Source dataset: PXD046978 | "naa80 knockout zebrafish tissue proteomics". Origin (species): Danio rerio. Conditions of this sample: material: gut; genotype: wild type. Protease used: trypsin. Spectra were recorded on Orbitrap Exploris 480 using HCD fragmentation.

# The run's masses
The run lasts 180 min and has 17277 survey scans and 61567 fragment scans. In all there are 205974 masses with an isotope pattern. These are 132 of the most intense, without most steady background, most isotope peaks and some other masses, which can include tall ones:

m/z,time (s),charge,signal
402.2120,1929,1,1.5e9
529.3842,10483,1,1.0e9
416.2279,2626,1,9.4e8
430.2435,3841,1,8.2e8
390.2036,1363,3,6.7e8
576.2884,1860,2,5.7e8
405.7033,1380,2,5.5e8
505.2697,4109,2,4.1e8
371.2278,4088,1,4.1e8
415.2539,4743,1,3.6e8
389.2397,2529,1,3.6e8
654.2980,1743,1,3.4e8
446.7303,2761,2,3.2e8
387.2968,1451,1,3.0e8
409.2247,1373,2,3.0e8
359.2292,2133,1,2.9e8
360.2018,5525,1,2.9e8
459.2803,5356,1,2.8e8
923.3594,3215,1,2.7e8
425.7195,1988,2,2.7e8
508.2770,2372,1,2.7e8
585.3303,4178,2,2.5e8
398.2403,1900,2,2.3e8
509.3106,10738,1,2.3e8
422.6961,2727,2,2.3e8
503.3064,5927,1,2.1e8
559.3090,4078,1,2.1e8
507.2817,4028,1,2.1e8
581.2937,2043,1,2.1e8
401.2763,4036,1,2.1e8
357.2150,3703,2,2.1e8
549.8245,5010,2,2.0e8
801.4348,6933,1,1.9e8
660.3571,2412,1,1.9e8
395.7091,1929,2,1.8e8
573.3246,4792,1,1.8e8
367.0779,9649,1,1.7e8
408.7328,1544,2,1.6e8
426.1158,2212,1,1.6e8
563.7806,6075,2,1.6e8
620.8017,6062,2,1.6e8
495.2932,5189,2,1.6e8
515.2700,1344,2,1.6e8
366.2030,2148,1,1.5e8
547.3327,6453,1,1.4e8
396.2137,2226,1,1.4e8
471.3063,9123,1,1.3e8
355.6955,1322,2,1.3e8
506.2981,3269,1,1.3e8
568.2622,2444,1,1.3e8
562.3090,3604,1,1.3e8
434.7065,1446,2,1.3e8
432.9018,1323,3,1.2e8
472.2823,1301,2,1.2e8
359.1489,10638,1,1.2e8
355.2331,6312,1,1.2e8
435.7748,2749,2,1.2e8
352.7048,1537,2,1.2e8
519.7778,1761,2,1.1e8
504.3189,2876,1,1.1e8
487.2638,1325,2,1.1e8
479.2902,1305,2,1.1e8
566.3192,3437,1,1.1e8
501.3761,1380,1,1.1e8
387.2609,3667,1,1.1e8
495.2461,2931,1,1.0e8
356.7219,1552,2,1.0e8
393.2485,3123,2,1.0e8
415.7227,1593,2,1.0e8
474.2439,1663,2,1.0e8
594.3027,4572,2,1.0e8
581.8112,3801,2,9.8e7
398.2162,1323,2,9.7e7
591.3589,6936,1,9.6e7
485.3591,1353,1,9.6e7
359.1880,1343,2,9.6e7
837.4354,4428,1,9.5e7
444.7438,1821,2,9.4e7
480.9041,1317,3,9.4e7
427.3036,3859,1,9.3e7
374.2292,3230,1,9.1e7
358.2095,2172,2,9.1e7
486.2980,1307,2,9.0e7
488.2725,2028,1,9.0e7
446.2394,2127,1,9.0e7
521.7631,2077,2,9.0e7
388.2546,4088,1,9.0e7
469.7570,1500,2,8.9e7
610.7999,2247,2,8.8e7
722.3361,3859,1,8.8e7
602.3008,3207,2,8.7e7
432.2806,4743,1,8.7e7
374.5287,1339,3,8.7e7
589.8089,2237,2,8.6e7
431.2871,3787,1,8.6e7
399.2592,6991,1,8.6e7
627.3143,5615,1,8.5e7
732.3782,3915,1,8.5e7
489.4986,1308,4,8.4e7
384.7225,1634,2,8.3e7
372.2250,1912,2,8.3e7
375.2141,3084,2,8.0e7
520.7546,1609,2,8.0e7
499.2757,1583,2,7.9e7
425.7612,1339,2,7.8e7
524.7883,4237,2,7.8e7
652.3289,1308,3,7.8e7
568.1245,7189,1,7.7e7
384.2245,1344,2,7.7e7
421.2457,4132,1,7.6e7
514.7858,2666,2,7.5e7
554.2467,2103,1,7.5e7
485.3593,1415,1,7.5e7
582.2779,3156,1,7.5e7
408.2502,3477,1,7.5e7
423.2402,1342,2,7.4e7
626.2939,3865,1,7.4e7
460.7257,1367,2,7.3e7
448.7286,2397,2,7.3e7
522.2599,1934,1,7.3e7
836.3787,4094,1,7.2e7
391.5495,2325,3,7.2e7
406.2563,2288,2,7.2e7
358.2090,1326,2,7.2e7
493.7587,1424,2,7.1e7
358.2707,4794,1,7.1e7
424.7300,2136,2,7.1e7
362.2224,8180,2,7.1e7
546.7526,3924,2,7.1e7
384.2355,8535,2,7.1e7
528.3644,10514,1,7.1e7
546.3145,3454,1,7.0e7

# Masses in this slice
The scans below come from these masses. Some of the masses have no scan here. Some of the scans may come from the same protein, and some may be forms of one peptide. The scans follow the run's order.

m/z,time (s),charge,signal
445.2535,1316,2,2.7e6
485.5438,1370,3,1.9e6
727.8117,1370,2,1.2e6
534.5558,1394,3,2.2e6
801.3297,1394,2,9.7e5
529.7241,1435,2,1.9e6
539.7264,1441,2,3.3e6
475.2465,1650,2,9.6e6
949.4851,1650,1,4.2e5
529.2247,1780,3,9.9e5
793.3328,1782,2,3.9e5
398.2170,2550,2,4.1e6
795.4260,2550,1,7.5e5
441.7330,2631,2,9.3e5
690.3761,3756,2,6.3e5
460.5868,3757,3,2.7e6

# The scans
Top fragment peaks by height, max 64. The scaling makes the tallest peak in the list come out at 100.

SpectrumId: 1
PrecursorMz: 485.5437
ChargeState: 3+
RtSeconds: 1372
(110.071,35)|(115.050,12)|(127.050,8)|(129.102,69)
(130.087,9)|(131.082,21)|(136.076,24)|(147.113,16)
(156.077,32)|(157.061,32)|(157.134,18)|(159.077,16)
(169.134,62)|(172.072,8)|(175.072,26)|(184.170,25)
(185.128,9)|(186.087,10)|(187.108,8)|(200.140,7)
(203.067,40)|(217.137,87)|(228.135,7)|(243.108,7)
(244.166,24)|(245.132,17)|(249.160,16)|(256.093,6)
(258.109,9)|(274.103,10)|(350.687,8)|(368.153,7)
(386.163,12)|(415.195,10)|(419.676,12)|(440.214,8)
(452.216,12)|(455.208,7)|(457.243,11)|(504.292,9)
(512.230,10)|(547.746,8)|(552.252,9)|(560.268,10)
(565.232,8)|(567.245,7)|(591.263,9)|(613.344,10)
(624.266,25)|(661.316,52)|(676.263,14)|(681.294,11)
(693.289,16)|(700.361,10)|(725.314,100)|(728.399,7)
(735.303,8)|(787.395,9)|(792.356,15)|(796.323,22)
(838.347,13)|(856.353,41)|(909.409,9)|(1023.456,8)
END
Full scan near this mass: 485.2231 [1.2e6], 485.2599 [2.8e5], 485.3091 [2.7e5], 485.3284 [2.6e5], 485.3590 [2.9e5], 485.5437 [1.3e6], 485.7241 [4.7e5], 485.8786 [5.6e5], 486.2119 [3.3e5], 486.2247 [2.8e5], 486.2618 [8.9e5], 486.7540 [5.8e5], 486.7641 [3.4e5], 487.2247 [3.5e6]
Peak identities:
156.077 → y(1)+ +H
243.108 → y(2)+ +S
415.195 → y(4)+ +TA
552.252 → y(5)+ +H
681.294 → y(6)+ +E
796.323 → y(7)+ +D
909.409 → y(8)+ +L
455.208 → y(8)++
1023.456 → y(9)+ +N
512.230 → y(9)++
547.746 → y(10)++ +A
591.263 → y(11)++ +S
203.067 → b(2)+ +SD
274.103 → b(3)+ +A
256.093 → b(3)-H2O+
175.072 → a(2)+
110.071 → immonium H
Sequence: SDASANLDEHTASH [near certain]
Source protein: Apolipoprotein Bb, tandem duplicate 1 isoform X1 (apobb.1, A0A8M2B7H0)

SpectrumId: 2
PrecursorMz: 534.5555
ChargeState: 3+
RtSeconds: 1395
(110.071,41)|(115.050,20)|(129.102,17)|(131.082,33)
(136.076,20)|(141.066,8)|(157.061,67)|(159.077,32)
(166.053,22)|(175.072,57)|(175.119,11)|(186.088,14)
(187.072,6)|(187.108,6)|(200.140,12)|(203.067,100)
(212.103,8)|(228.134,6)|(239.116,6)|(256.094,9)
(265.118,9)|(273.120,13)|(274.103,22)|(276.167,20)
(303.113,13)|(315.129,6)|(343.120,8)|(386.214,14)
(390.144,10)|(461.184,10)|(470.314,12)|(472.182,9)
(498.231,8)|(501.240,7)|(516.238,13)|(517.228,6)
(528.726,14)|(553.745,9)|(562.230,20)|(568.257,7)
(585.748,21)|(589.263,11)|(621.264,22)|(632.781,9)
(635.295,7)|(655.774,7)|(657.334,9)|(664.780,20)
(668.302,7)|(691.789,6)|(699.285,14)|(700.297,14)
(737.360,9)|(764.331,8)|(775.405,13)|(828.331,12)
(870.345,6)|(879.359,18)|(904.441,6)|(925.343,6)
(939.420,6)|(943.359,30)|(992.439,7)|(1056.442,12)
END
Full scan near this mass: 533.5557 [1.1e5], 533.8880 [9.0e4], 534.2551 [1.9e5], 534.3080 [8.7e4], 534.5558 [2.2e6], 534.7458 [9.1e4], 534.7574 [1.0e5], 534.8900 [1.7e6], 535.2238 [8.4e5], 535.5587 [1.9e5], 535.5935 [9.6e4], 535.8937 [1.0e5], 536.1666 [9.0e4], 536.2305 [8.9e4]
Relative to scan 1, the neutral mass is about 147.04 Da heavier. Shared peaks include that scan's b(2)+ and b(3)+. Shifted by that mass: scan 1's y(1)+ to 303.113 (y(2)+ here), y(2)+ to 390.144 (y(3)+ here), y(4)+ to 562.230 (y(5)+ here), y(5)+ to 699.285 (y(6)+ here), y(6)+ to 828.331 (y(7)+ here).
Peak identities:
166.053 → y(1)+ +M(ox)
303.113 → y(2)+ +H
390.144 → y(3)+ +S
461.184 → y(4)+ +A
562.230 → y(5)+ +T
699.285 → y(6)+ +H
828.331 → y(7)+ +E
943.359 → y(8)+ +D
472.182 → y(8)++
1056.442 → y(9)+ +L
528.726 → y(9)++
585.748 → y(10)++ +N
621.264 → y(11)++ +A
664.780 → y(12)++ +S
700.297 → y(13)++ +A
203.067 → b(2)+ +SD
274.103 → b(3)+ +A
239.116 → y(2)-CH4SO+
498.231 → y(5)-CH4SO+
764.331 → y(7)-CH4SO+
879.359 → y(8)-CH4SO+
925.343 → y(8)-H2O+
992.439 → y(9)-CH4SO+
553.745 → y(10)-CH4SO++
589.263 → y(11)-CH4SO++
632.781 → y(12)-CH4SO++
655.774 → y(12)-H2O++
668.302 → y(13)-CH4SO++
691.789 → y(13)-NH3++
256.094 → b(3)-H2O+
175.072 → a(2)+
131.082 → internal AS-CO
141.066 → internal AS-H2O
159.077 → internal AS
186.088 → internal AN
187.072 → internal DA
200.140 → internal NL-CO
228.134 → internal NL
273.120 → internal SAN
110.071 → immonium H
Sequence: SDASANLDEHTASHM(ox) [near certain]
Source protein: Apolipoprotein Bb, tandem duplicate 1 isoform X1 (apobb.1, A0A8M2B7H0)

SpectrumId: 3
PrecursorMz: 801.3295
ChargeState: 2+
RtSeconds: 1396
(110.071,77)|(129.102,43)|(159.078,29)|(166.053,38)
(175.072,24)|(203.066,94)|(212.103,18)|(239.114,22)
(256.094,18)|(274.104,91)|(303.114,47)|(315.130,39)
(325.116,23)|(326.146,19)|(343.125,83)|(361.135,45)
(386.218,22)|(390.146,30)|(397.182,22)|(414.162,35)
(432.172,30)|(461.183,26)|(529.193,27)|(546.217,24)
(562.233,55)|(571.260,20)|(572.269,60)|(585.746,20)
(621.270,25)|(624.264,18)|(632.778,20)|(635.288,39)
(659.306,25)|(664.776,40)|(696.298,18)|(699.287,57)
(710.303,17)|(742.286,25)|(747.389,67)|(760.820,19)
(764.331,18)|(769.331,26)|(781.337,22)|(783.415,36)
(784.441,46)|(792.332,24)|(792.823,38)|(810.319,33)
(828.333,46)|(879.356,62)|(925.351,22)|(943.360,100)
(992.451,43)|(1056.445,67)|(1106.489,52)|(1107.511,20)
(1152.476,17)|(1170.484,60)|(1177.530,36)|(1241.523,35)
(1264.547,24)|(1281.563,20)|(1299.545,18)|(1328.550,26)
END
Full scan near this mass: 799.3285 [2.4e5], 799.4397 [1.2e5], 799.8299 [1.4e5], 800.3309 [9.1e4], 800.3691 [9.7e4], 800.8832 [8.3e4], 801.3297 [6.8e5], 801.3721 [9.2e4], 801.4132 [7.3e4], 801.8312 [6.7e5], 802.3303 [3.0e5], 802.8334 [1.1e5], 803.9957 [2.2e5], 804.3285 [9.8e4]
Same neutral mass as scan 2, at another charge and at about the same time. Recurring here: that scan's y(5)+, y(6)+, y(7)+, y(8)+, y(9)+, y(10)++, y(11)++ and y(12)++.
Peak identities:
166.053 → y(1)+ +M(ox)
303.114 → y(2)+ +H
390.146 → y(3)+ +S
461.183 → y(4)+ +A
562.233 → y(5)+ +T
699.287 → y(6)+ +H
828.333 → y(7)+ +E
943.360 → y(8)+ +D
1056.445 → y(9)+ +L
1170.484 → y(10)+ +N
585.746 → y(10)++
1241.523 → y(11)+ +A
621.270 → y(11)++
1328.550 → y(12)+ +S
664.776 → y(12)++
203.066 → b(2)+ +SD
274.104 → b(3)+ +A
361.135 → b(4)+ +S
432.172 → b(5)+ +A
546.217 → b(6)+ +N
659.306 → b(7)+ +L
1299.545 → b(13)+
239.114 → y(2)-CH4SO+
326.146 → y(3)-CH4SO+
397.182 → y(4)-CH4SO+
635.288 → y(6)-CH4SO+
764.331 → y(7)-CH4SO+
810.319 → y(7)-H2O+
879.356 → y(8)-CH4SO+
925.351 → y(8)-H2O+
992.451 → y(9)-CH4SO+
1106.489 → y(10)-CH4SO+
1152.476 → y(10)-H2O+
1177.530 → y(11)-CH4SO+
632.778 → y(12)-CH4SO++
256.094 → b(3)-H2O+
343.125 → b(4)-H2O+
414.162 → b(5)-H2O+
529.193 → b(6)-NH3+
175.072 → a(2)+
769.331 → precursor-CH4SO++
792.332 → precursor-H2O++
792.823 → precursor-NH3++
159.078 → internal AS
110.071 → immonium H
Sequence: SDASANLDEHTASHM(ox) [near certain]
Source protein: Apolipoprotein Bb, tandem duplicate 1 isoform X1 (apobb.1, A0A8M2B7H0)

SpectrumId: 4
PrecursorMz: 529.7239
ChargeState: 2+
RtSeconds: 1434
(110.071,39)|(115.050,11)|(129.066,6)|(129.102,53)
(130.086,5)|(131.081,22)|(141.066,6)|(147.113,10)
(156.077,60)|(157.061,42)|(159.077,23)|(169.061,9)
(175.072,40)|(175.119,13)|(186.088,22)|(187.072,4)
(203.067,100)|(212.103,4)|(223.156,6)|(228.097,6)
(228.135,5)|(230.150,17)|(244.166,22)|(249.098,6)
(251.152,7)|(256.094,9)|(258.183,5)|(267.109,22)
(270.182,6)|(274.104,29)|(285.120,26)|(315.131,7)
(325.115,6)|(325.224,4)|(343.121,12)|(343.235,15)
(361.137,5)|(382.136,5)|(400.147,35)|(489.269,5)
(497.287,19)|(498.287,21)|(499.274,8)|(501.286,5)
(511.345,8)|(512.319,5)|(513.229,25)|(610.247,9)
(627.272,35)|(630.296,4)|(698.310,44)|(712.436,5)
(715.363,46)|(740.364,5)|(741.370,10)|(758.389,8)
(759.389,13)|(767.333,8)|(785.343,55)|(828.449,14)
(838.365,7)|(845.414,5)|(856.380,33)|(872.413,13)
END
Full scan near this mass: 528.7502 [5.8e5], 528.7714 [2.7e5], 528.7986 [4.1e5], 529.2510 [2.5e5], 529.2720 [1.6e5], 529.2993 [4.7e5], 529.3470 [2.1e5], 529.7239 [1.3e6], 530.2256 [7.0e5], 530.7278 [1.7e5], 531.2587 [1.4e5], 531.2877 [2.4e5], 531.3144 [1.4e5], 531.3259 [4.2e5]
Compared with scan 1, this peptide measures about 396.18 Da lighter. Recurring here: that scan's b(2)+, b(3)+ and y(1)+. Moved by the same mass: that scan's y(6)+ to 285.120 (y(2)+ here), y(7)+ to 400.147 (y(3)+ here), y(8)+ to 513.229 (y(4)+ here), y(9)+ to 627.272 (y(5)+ here).
Peak identities:
156.077 → y(1)+ +H
285.120 → y(2)+ +E
400.147 → y(3)+ +D
513.229 → y(4)+ +L
627.272 → y(5)+ +N
698.310 → y(6)+ +A
785.343 → y(7)+ +S
856.380 → y(8)+ +A
203.067 → b(2)+ +SD
274.104 → b(3)+ +A
361.137 → b(4)+ +S
267.109 → y(2)-H2O+
382.136 → y(3)-H2O+
610.247 → y(5)-NH3+
767.333 → y(7)-H2O+
838.365 → y(8)-H2O+
256.094 → b(3)-H2O+
343.121 → b(4)-H2O+
175.072 → a(2)+
131.081 → internal AS-CO
141.066 → internal AS-H2O
159.077 → internal AS
186.088 → internal AN
187.072 → internal DA
228.135 → internal NL
110.071 → immonium H
Sequence: SDASANLDEH [near certain]
Source protein: Apolipoprotein Bb, tandem duplicate 1 isoform X1 (apobb.1, A0A8M2B7H0)

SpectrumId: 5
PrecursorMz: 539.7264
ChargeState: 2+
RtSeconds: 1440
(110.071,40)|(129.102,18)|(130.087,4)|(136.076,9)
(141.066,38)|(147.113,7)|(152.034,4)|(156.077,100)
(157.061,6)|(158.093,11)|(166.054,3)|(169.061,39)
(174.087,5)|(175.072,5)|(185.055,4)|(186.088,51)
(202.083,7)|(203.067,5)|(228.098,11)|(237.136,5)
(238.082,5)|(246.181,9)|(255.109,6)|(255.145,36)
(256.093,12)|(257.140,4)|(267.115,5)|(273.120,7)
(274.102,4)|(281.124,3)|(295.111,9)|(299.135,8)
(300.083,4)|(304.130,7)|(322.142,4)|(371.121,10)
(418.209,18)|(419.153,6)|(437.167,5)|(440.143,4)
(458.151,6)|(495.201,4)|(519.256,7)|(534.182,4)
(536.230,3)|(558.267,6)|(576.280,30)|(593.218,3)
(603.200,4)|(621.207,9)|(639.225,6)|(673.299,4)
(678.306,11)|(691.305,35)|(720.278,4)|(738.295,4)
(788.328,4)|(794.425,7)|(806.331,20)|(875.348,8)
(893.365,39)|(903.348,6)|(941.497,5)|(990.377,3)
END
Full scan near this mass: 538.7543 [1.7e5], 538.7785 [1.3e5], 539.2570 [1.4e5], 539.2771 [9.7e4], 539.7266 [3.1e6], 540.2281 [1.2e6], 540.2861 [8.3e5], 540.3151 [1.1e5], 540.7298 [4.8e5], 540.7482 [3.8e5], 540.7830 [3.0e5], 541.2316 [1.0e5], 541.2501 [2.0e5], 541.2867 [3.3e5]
Peak identities:
156.077 → y(1)+ +H
255.145 → y(2)+ +V
418.209 → y(3)+ +Y
519.256 → y(4)+ +T
576.280 → y(5)+ +G
691.305 → y(6)+ +D
806.331 → y(7)+ +D
893.365 → y(8)+ +S
186.088 → b(2)+ +AN
273.120 → b(3)+ +S
237.136 → y(2)-H2O+
558.267 → y(5)-H2O+
673.299 → y(6)-H2O+
788.328 → y(7)-H2O+
875.348 → y(8)-H2O+
990.377 → y(9)-NH3+
495.201 → y(9)-H2O++
169.061 → b(2)-NH3+
255.109 → b(3)-H2O+
256.093 → b(3)-NH3+
371.121 → b(4)-NH3+
158.093 → a(2)+
174.087 → internal NS-CO
175.072 → internal SD-CO
185.055 → internal SD-H2O
202.083 → internal NS
203.067 → internal SD
274.102 → internal DGT
304.130 → internal GTY-H2O
322.142 → internal GTY
437.167 → internal DGTY
110.071 → immonium H
136.076 → immonium Y
Sequence: ANSDDGTYVH [near certain]
Source protein: Apolipoprotein Bb, tandem duplicate 1 isoform X1 (apobb.1, A0A8M2B7H0)

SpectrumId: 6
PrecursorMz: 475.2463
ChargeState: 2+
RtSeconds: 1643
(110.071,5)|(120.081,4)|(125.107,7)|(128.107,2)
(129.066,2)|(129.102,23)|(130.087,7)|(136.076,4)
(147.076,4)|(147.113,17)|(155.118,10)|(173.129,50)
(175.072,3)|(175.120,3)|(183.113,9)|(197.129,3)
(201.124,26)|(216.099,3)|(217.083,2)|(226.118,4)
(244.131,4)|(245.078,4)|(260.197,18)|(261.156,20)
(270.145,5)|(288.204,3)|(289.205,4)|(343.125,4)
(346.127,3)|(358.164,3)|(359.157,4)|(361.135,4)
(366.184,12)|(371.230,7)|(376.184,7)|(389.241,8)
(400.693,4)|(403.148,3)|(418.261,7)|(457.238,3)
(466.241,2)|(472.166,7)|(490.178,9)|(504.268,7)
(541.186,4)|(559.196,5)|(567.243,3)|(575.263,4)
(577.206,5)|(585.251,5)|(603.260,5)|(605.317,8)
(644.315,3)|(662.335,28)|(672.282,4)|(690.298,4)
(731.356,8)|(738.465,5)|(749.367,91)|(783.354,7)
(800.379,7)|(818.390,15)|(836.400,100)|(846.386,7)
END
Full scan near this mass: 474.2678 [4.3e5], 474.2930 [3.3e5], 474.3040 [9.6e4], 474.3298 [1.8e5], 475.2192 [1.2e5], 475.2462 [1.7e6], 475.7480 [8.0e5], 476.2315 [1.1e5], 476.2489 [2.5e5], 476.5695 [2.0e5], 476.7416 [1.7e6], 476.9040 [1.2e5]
Peak identities:
147.113 → y(1)+ +K
260.197 → y(2)+ +L
389.241 → y(3)+ +E
504.268 → y(4)+ +D
605.317 → y(5)+ +T
662.335 → y(6)+ +G
749.367 → y(7)+ +S
836.400 → y(8)+ +S
201.124 → b(2)+ +LS
690.298 → b(7)+
129.102 → y(1)-H2O+
130.087 → y(1)-NH3+
371.230 → y(3)-H2O+
731.356 → y(7)-H2O+
366.184 → y(7)-H2O++
818.390 → y(8)-H2O+
183.113 → b(2)-H2O+
270.145 → b(3)-H2O+
672.282 → b(7)-H2O+
173.129 → a(2)+
466.241 → precursor-H2O++
147.076 → internal SS-CO
175.072 → internal SS
217.083 → internal TD
245.078 → internal DE
346.127 → internal TDE
358.164 → internal DEL
361.135 → internal SGTD
403.148 → internal GTDE
Sequence: LSSGTDELK [near certain]
Source protein: Apolipoprotein Bb, tandem duplicate 1 isoform X1 (apobb.1, A0A8M2B7H0)

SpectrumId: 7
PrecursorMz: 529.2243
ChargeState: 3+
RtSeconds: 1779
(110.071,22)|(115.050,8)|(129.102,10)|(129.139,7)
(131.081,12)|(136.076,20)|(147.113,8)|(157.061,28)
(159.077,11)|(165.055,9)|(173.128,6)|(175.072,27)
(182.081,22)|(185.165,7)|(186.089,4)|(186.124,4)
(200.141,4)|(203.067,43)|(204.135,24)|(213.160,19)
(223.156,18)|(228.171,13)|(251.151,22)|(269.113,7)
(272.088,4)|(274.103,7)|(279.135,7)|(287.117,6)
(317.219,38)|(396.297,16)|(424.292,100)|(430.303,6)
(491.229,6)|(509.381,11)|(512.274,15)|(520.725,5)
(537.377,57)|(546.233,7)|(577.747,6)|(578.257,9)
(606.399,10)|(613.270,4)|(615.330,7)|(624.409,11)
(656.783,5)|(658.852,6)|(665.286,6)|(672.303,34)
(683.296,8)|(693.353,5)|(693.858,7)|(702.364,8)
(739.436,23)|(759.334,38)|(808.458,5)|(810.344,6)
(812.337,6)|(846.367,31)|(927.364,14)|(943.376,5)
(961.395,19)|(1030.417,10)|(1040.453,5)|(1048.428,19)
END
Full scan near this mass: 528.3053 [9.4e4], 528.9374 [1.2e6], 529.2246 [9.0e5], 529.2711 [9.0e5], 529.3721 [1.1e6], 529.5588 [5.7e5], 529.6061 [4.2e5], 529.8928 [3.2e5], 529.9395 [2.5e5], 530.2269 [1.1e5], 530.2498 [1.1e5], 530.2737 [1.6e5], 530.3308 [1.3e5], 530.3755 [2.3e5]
Against scan 3, this peptide measures about 15.99 Da lighter. The peaks in common include scan 3's b(2)+ and b(3)+. Moved by the same mass: scan 3's y(2)+ to 287.117, y(5)+ to 546.233, y(6)+ to 683.296, y(7)+ to 812.337, y(8)+ to 927.364.
Peak identities:
287.117 → y(2)+ +HM
546.233 → y(5)+ +TAS
683.296 → y(6)+ +H
812.337 → y(7)+ +E
927.364 → y(8)+ +D
1040.453 → y(9)+ +L
577.747 → y(10)++ +N
613.270 → y(11)++ +A
656.783 → y(12)++ +S
203.067 → b(2)+ +SD
274.103 → b(3)+ +A
520.725 → b(10)++
665.286 → y(6)-H2O+
175.072 → a(2)+
110.071 → immonium H
Sequence: SDASANLDEHTASHM [near certain]
Source protein: Apolipoprotein Bb, tandem duplicate 1 isoform X1 (apobb.1, A0A8M2B7H0)

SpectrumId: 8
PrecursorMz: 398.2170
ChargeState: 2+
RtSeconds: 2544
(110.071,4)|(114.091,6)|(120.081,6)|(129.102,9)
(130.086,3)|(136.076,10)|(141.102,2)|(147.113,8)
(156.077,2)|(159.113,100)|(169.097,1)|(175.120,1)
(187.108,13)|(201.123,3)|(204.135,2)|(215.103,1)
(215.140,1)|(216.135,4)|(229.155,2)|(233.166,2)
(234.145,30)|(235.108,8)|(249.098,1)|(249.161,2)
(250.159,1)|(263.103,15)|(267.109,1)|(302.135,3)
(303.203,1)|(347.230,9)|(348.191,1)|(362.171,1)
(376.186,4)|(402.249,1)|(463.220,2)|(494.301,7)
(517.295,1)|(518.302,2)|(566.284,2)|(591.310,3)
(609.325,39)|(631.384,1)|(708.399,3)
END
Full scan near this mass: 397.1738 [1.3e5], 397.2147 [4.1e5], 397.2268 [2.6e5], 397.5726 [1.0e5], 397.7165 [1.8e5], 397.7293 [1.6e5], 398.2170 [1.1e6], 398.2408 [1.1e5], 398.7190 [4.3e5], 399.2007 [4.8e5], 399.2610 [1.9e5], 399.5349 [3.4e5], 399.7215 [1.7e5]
Peak identities:
147.113 → y(1)+ +K
234.145 → y(2)+ +S
347.230 → y(3)+ +I
494.301 → y(4)+ +F
609.325 → y(5)+ +D
708.399 → y(6)+ +V
187.108 → b(2)+ +SV
302.135 → b(3)+ +D
129.102 → y(1)-H2O+
130.086 → y(1)-NH3+
216.135 → y(2)-H2O+
591.310 → y(5)-H2O+
169.097 → b(2)-H2O+
159.113 → a(2)+
201.123 → internal IS
215.103 → internal VD
235.108 → internal DF-CO
263.103 → internal DF
348.191 → internal FIS
362.171 → internal VDF
376.186 → internal DFI
463.220 → internal DFIS
120.081 → immonium F
Sequence: SVDFISK [near certain]
Source protein: Apolipoprotein Bb, tandem duplicate 1 isoform X1 (apobb.1, A0A8M2B7H0)

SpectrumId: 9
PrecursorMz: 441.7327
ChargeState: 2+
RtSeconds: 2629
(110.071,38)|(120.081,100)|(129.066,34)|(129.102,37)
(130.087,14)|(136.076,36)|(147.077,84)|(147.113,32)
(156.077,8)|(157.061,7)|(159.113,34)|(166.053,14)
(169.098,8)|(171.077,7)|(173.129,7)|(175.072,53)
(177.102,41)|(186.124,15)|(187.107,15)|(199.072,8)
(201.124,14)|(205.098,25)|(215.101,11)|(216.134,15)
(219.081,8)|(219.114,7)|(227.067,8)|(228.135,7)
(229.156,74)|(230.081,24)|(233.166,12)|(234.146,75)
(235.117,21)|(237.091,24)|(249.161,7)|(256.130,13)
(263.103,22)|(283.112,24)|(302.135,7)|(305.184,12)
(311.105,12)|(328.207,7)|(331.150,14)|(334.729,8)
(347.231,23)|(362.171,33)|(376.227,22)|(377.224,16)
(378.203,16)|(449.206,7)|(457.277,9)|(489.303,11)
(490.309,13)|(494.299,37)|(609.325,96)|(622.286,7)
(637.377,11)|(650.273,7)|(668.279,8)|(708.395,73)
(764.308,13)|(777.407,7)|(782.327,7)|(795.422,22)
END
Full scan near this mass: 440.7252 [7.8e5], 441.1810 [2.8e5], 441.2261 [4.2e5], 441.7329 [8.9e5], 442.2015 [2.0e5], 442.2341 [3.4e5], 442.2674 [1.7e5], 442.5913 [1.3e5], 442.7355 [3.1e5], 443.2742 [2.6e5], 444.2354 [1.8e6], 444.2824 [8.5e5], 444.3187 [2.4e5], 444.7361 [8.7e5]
Relative to scan 8, the neutral mass is about 87.03 Da heavier. The peaks in common include that scan's y(1)+, y(2)+, y(3)+, y(4)+, y(5)+ and y(6)+.
Peak identities:
147.113 → y(1)+ +K
234.146 → y(2)+ +S
347.231 → y(3)+ +I
494.299 → y(4)+ +F
609.325 → y(5)+ +D
708.395 → y(6)+ +V
795.422 → y(7)+ +S
175.072 → b(2)+ +SS
129.102 → y(1)-H2O+
130.087 → y(1)-NH3+
216.134 → y(2)-H2O+
157.061 → b(2)-H2O+
256.130 → b(3)-H2O+
147.077 → a(2)+
159.113 → internal SV-CO
169.098 → internal SV-H2O
173.129 → internal IS-CO
187.107 → internal SV
201.124 → internal IS
263.103 → internal DF
302.135 → internal SVD
362.171 → internal VDF
449.206 → internal SVDF
120.081 → immonium F
Sequence: SSVDFISK [near certain]
Source protein: Apolipoprotein Bb, tandem duplicate 1 isoform X1 (apobb.1, A0A8M2B7H0)

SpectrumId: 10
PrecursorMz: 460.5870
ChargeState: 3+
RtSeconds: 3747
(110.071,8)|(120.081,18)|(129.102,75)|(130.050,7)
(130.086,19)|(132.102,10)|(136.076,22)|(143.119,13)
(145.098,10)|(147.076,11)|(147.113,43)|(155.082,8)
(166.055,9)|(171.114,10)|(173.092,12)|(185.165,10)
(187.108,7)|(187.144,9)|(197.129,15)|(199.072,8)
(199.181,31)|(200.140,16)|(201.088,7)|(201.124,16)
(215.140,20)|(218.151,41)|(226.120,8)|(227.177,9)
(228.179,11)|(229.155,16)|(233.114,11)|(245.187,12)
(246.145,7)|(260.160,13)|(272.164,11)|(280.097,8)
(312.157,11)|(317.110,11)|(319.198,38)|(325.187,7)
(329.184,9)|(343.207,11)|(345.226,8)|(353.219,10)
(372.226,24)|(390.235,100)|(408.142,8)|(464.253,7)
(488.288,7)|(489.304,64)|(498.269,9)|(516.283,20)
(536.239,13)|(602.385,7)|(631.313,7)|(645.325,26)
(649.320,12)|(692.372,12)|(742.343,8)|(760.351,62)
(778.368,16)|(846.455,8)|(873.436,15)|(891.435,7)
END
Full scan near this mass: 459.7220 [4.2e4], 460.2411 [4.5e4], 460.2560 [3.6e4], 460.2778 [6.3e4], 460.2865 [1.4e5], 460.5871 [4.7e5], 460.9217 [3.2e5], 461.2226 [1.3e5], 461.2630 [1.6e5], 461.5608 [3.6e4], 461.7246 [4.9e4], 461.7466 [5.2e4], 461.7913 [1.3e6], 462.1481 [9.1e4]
Peak identities:
147.113 → y(1)+ +K
218.151 → y(2)+ +A
319.198 → y(3)+ +T
390.235 → y(4)+ +A
489.304 → y(5)+ +V
602.385 → y(6)+ +L
846.455 → y(8)+ +ED
778.368 → b(6)+
129.102 → y(1)-H2O+
130.086 → y(1)-NH3+
200.140 → y(2)-H2O+
201.124 → y(2)-NH3+
372.226 → y(4)-H2O+
187.108 → y(4)-NH3++
353.219 → b(3)-H2O+
516.283 → b(4)-H2O+
645.325 → b(5)-H2O+
760.351 → b(6)-H2O+
873.436 → b(7)-H2O+
215.140 → a(2)+
143.119 → internal VA-CO
145.098 → internal AT-CO
155.082 → internal AT-H2O
171.114 → internal VA
173.092 → internal AT
408.142 → internal YED
536.239 → internal KYED
136.076 → immonium Y
Sequence: EIKYEDLVATAK [near certain]
Source protein: Apolipoprotein Bb, tandem duplicate 1 isoform X1 (apobb.1, A0A8M2B7H0)

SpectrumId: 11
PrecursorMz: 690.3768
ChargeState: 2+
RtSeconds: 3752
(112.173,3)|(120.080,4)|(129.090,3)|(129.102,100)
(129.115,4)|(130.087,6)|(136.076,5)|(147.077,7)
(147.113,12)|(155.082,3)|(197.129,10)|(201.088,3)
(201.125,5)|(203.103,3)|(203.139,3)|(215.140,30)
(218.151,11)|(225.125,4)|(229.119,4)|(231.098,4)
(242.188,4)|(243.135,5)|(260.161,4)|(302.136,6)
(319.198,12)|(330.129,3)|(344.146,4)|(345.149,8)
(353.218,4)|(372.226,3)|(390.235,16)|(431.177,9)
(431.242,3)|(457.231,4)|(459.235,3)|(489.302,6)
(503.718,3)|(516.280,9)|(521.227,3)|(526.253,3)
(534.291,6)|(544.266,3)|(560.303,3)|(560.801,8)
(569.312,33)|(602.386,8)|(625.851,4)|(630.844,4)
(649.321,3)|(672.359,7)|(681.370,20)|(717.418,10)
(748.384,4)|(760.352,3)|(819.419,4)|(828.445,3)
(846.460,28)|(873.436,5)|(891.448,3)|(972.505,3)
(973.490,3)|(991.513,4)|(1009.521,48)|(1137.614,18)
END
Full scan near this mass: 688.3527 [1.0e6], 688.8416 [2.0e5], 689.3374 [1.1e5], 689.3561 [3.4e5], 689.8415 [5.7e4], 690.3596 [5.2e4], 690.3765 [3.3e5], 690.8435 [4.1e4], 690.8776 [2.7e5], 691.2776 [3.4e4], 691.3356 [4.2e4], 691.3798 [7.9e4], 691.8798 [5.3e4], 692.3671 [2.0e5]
Same neutral mass as scan 10, in a different charge state and at about the same time. Shared peaks include that scan's y(1)+, y(2)+, y(3)+, y(4)+, y(5)+, y(6)+ and y(8)+.
Peak identities:
147.113 → y(1)+ +K
218.151 → y(2)+ +A
319.198 → y(3)+ +T
390.235 → y(4)+ +A
489.302 → y(5)+ +V
602.386 → y(6)+ +L
717.418 → y(7)+ +D
846.460 → y(8)+ +E
1009.521 → y(9)+ +Y
1137.614 → y(10)+ +K
569.312 → y(10)++
625.851 → y(11)++ +I
243.135 → b(2)+ +EI
534.291 → b(4)+ +KY
891.448 → b(7)+ +EDL
129.102 → y(1)-H2O+
130.087 → y(1)-NH3+
201.125 → y(2)-NH3+
372.226 → y(4)-H2O+
828.445 → y(8)-H2O+
991.513 → y(9)-H2O+
560.303 → y(10)-H2O++
560.801 → y(10)-NH3++
225.125 → b(2)-H2O+
353.218 → b(3)-H2O+
516.280 → b(4)-H2O+
760.352 → b(6)-H2O+
873.436 → b(7)-H2O+
972.505 → b(8)-H2O+
973.490 → b(8)-NH3+
215.140 → a(2)+
681.370 → precursor-H2O++
229.119 → internal DL
242.188 → internal IK
457.231 → internal EDLV
521.227 → internal YEDL
136.076 → immonium Y
Sequence: EIKYEDLVATAK [near certain]
Source protein: Apolipoprotein Bb, tandem duplicate 1 isoform X1 (apobb.1, A0A8M2B7H0)

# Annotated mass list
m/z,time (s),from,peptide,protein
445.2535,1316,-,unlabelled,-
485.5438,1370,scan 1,SDASANLDEHTASH,apobb.1
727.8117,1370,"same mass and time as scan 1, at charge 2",SDASANLDEHTASH,apobb.1
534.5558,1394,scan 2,SDASANLDEHTASHM(ox),apobb.1
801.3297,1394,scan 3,SDASANLDEHTASHM(ox),apobb.1
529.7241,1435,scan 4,SDASANLDEH,apobb.1
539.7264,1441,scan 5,ANSDDGTYVH,apobb.1
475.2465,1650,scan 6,LSSGTDELK,apobb.1
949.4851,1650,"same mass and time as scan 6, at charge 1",LSSGTDELK,apobb.1
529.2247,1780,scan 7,SDASANLDEHTASHM,apobb.1
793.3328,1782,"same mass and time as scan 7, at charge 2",SDASANLDEHTASHM,apobb.1
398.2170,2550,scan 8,SVDFISK,apobb.1
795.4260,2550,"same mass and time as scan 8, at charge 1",SVDFISK,apobb.1
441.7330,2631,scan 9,SSVDFISK,apobb.1
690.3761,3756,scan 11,EIKYEDLVATAK,apobb.1
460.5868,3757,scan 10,EIKYEDLVATAK,apobb.1

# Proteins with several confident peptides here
- Scans 1, 2, 3, 4, 5, 6, 7, 8, 9, 10 and 11: 8 peptides of Apolipoprotein Bb, tandem duplicate 1 isoform X1 (apobb.1, A0A8M2B7H0). These scans cover residues 1571-1585, 1651-1668, 1715-1723 and 1727-1738 of its 3739 residues.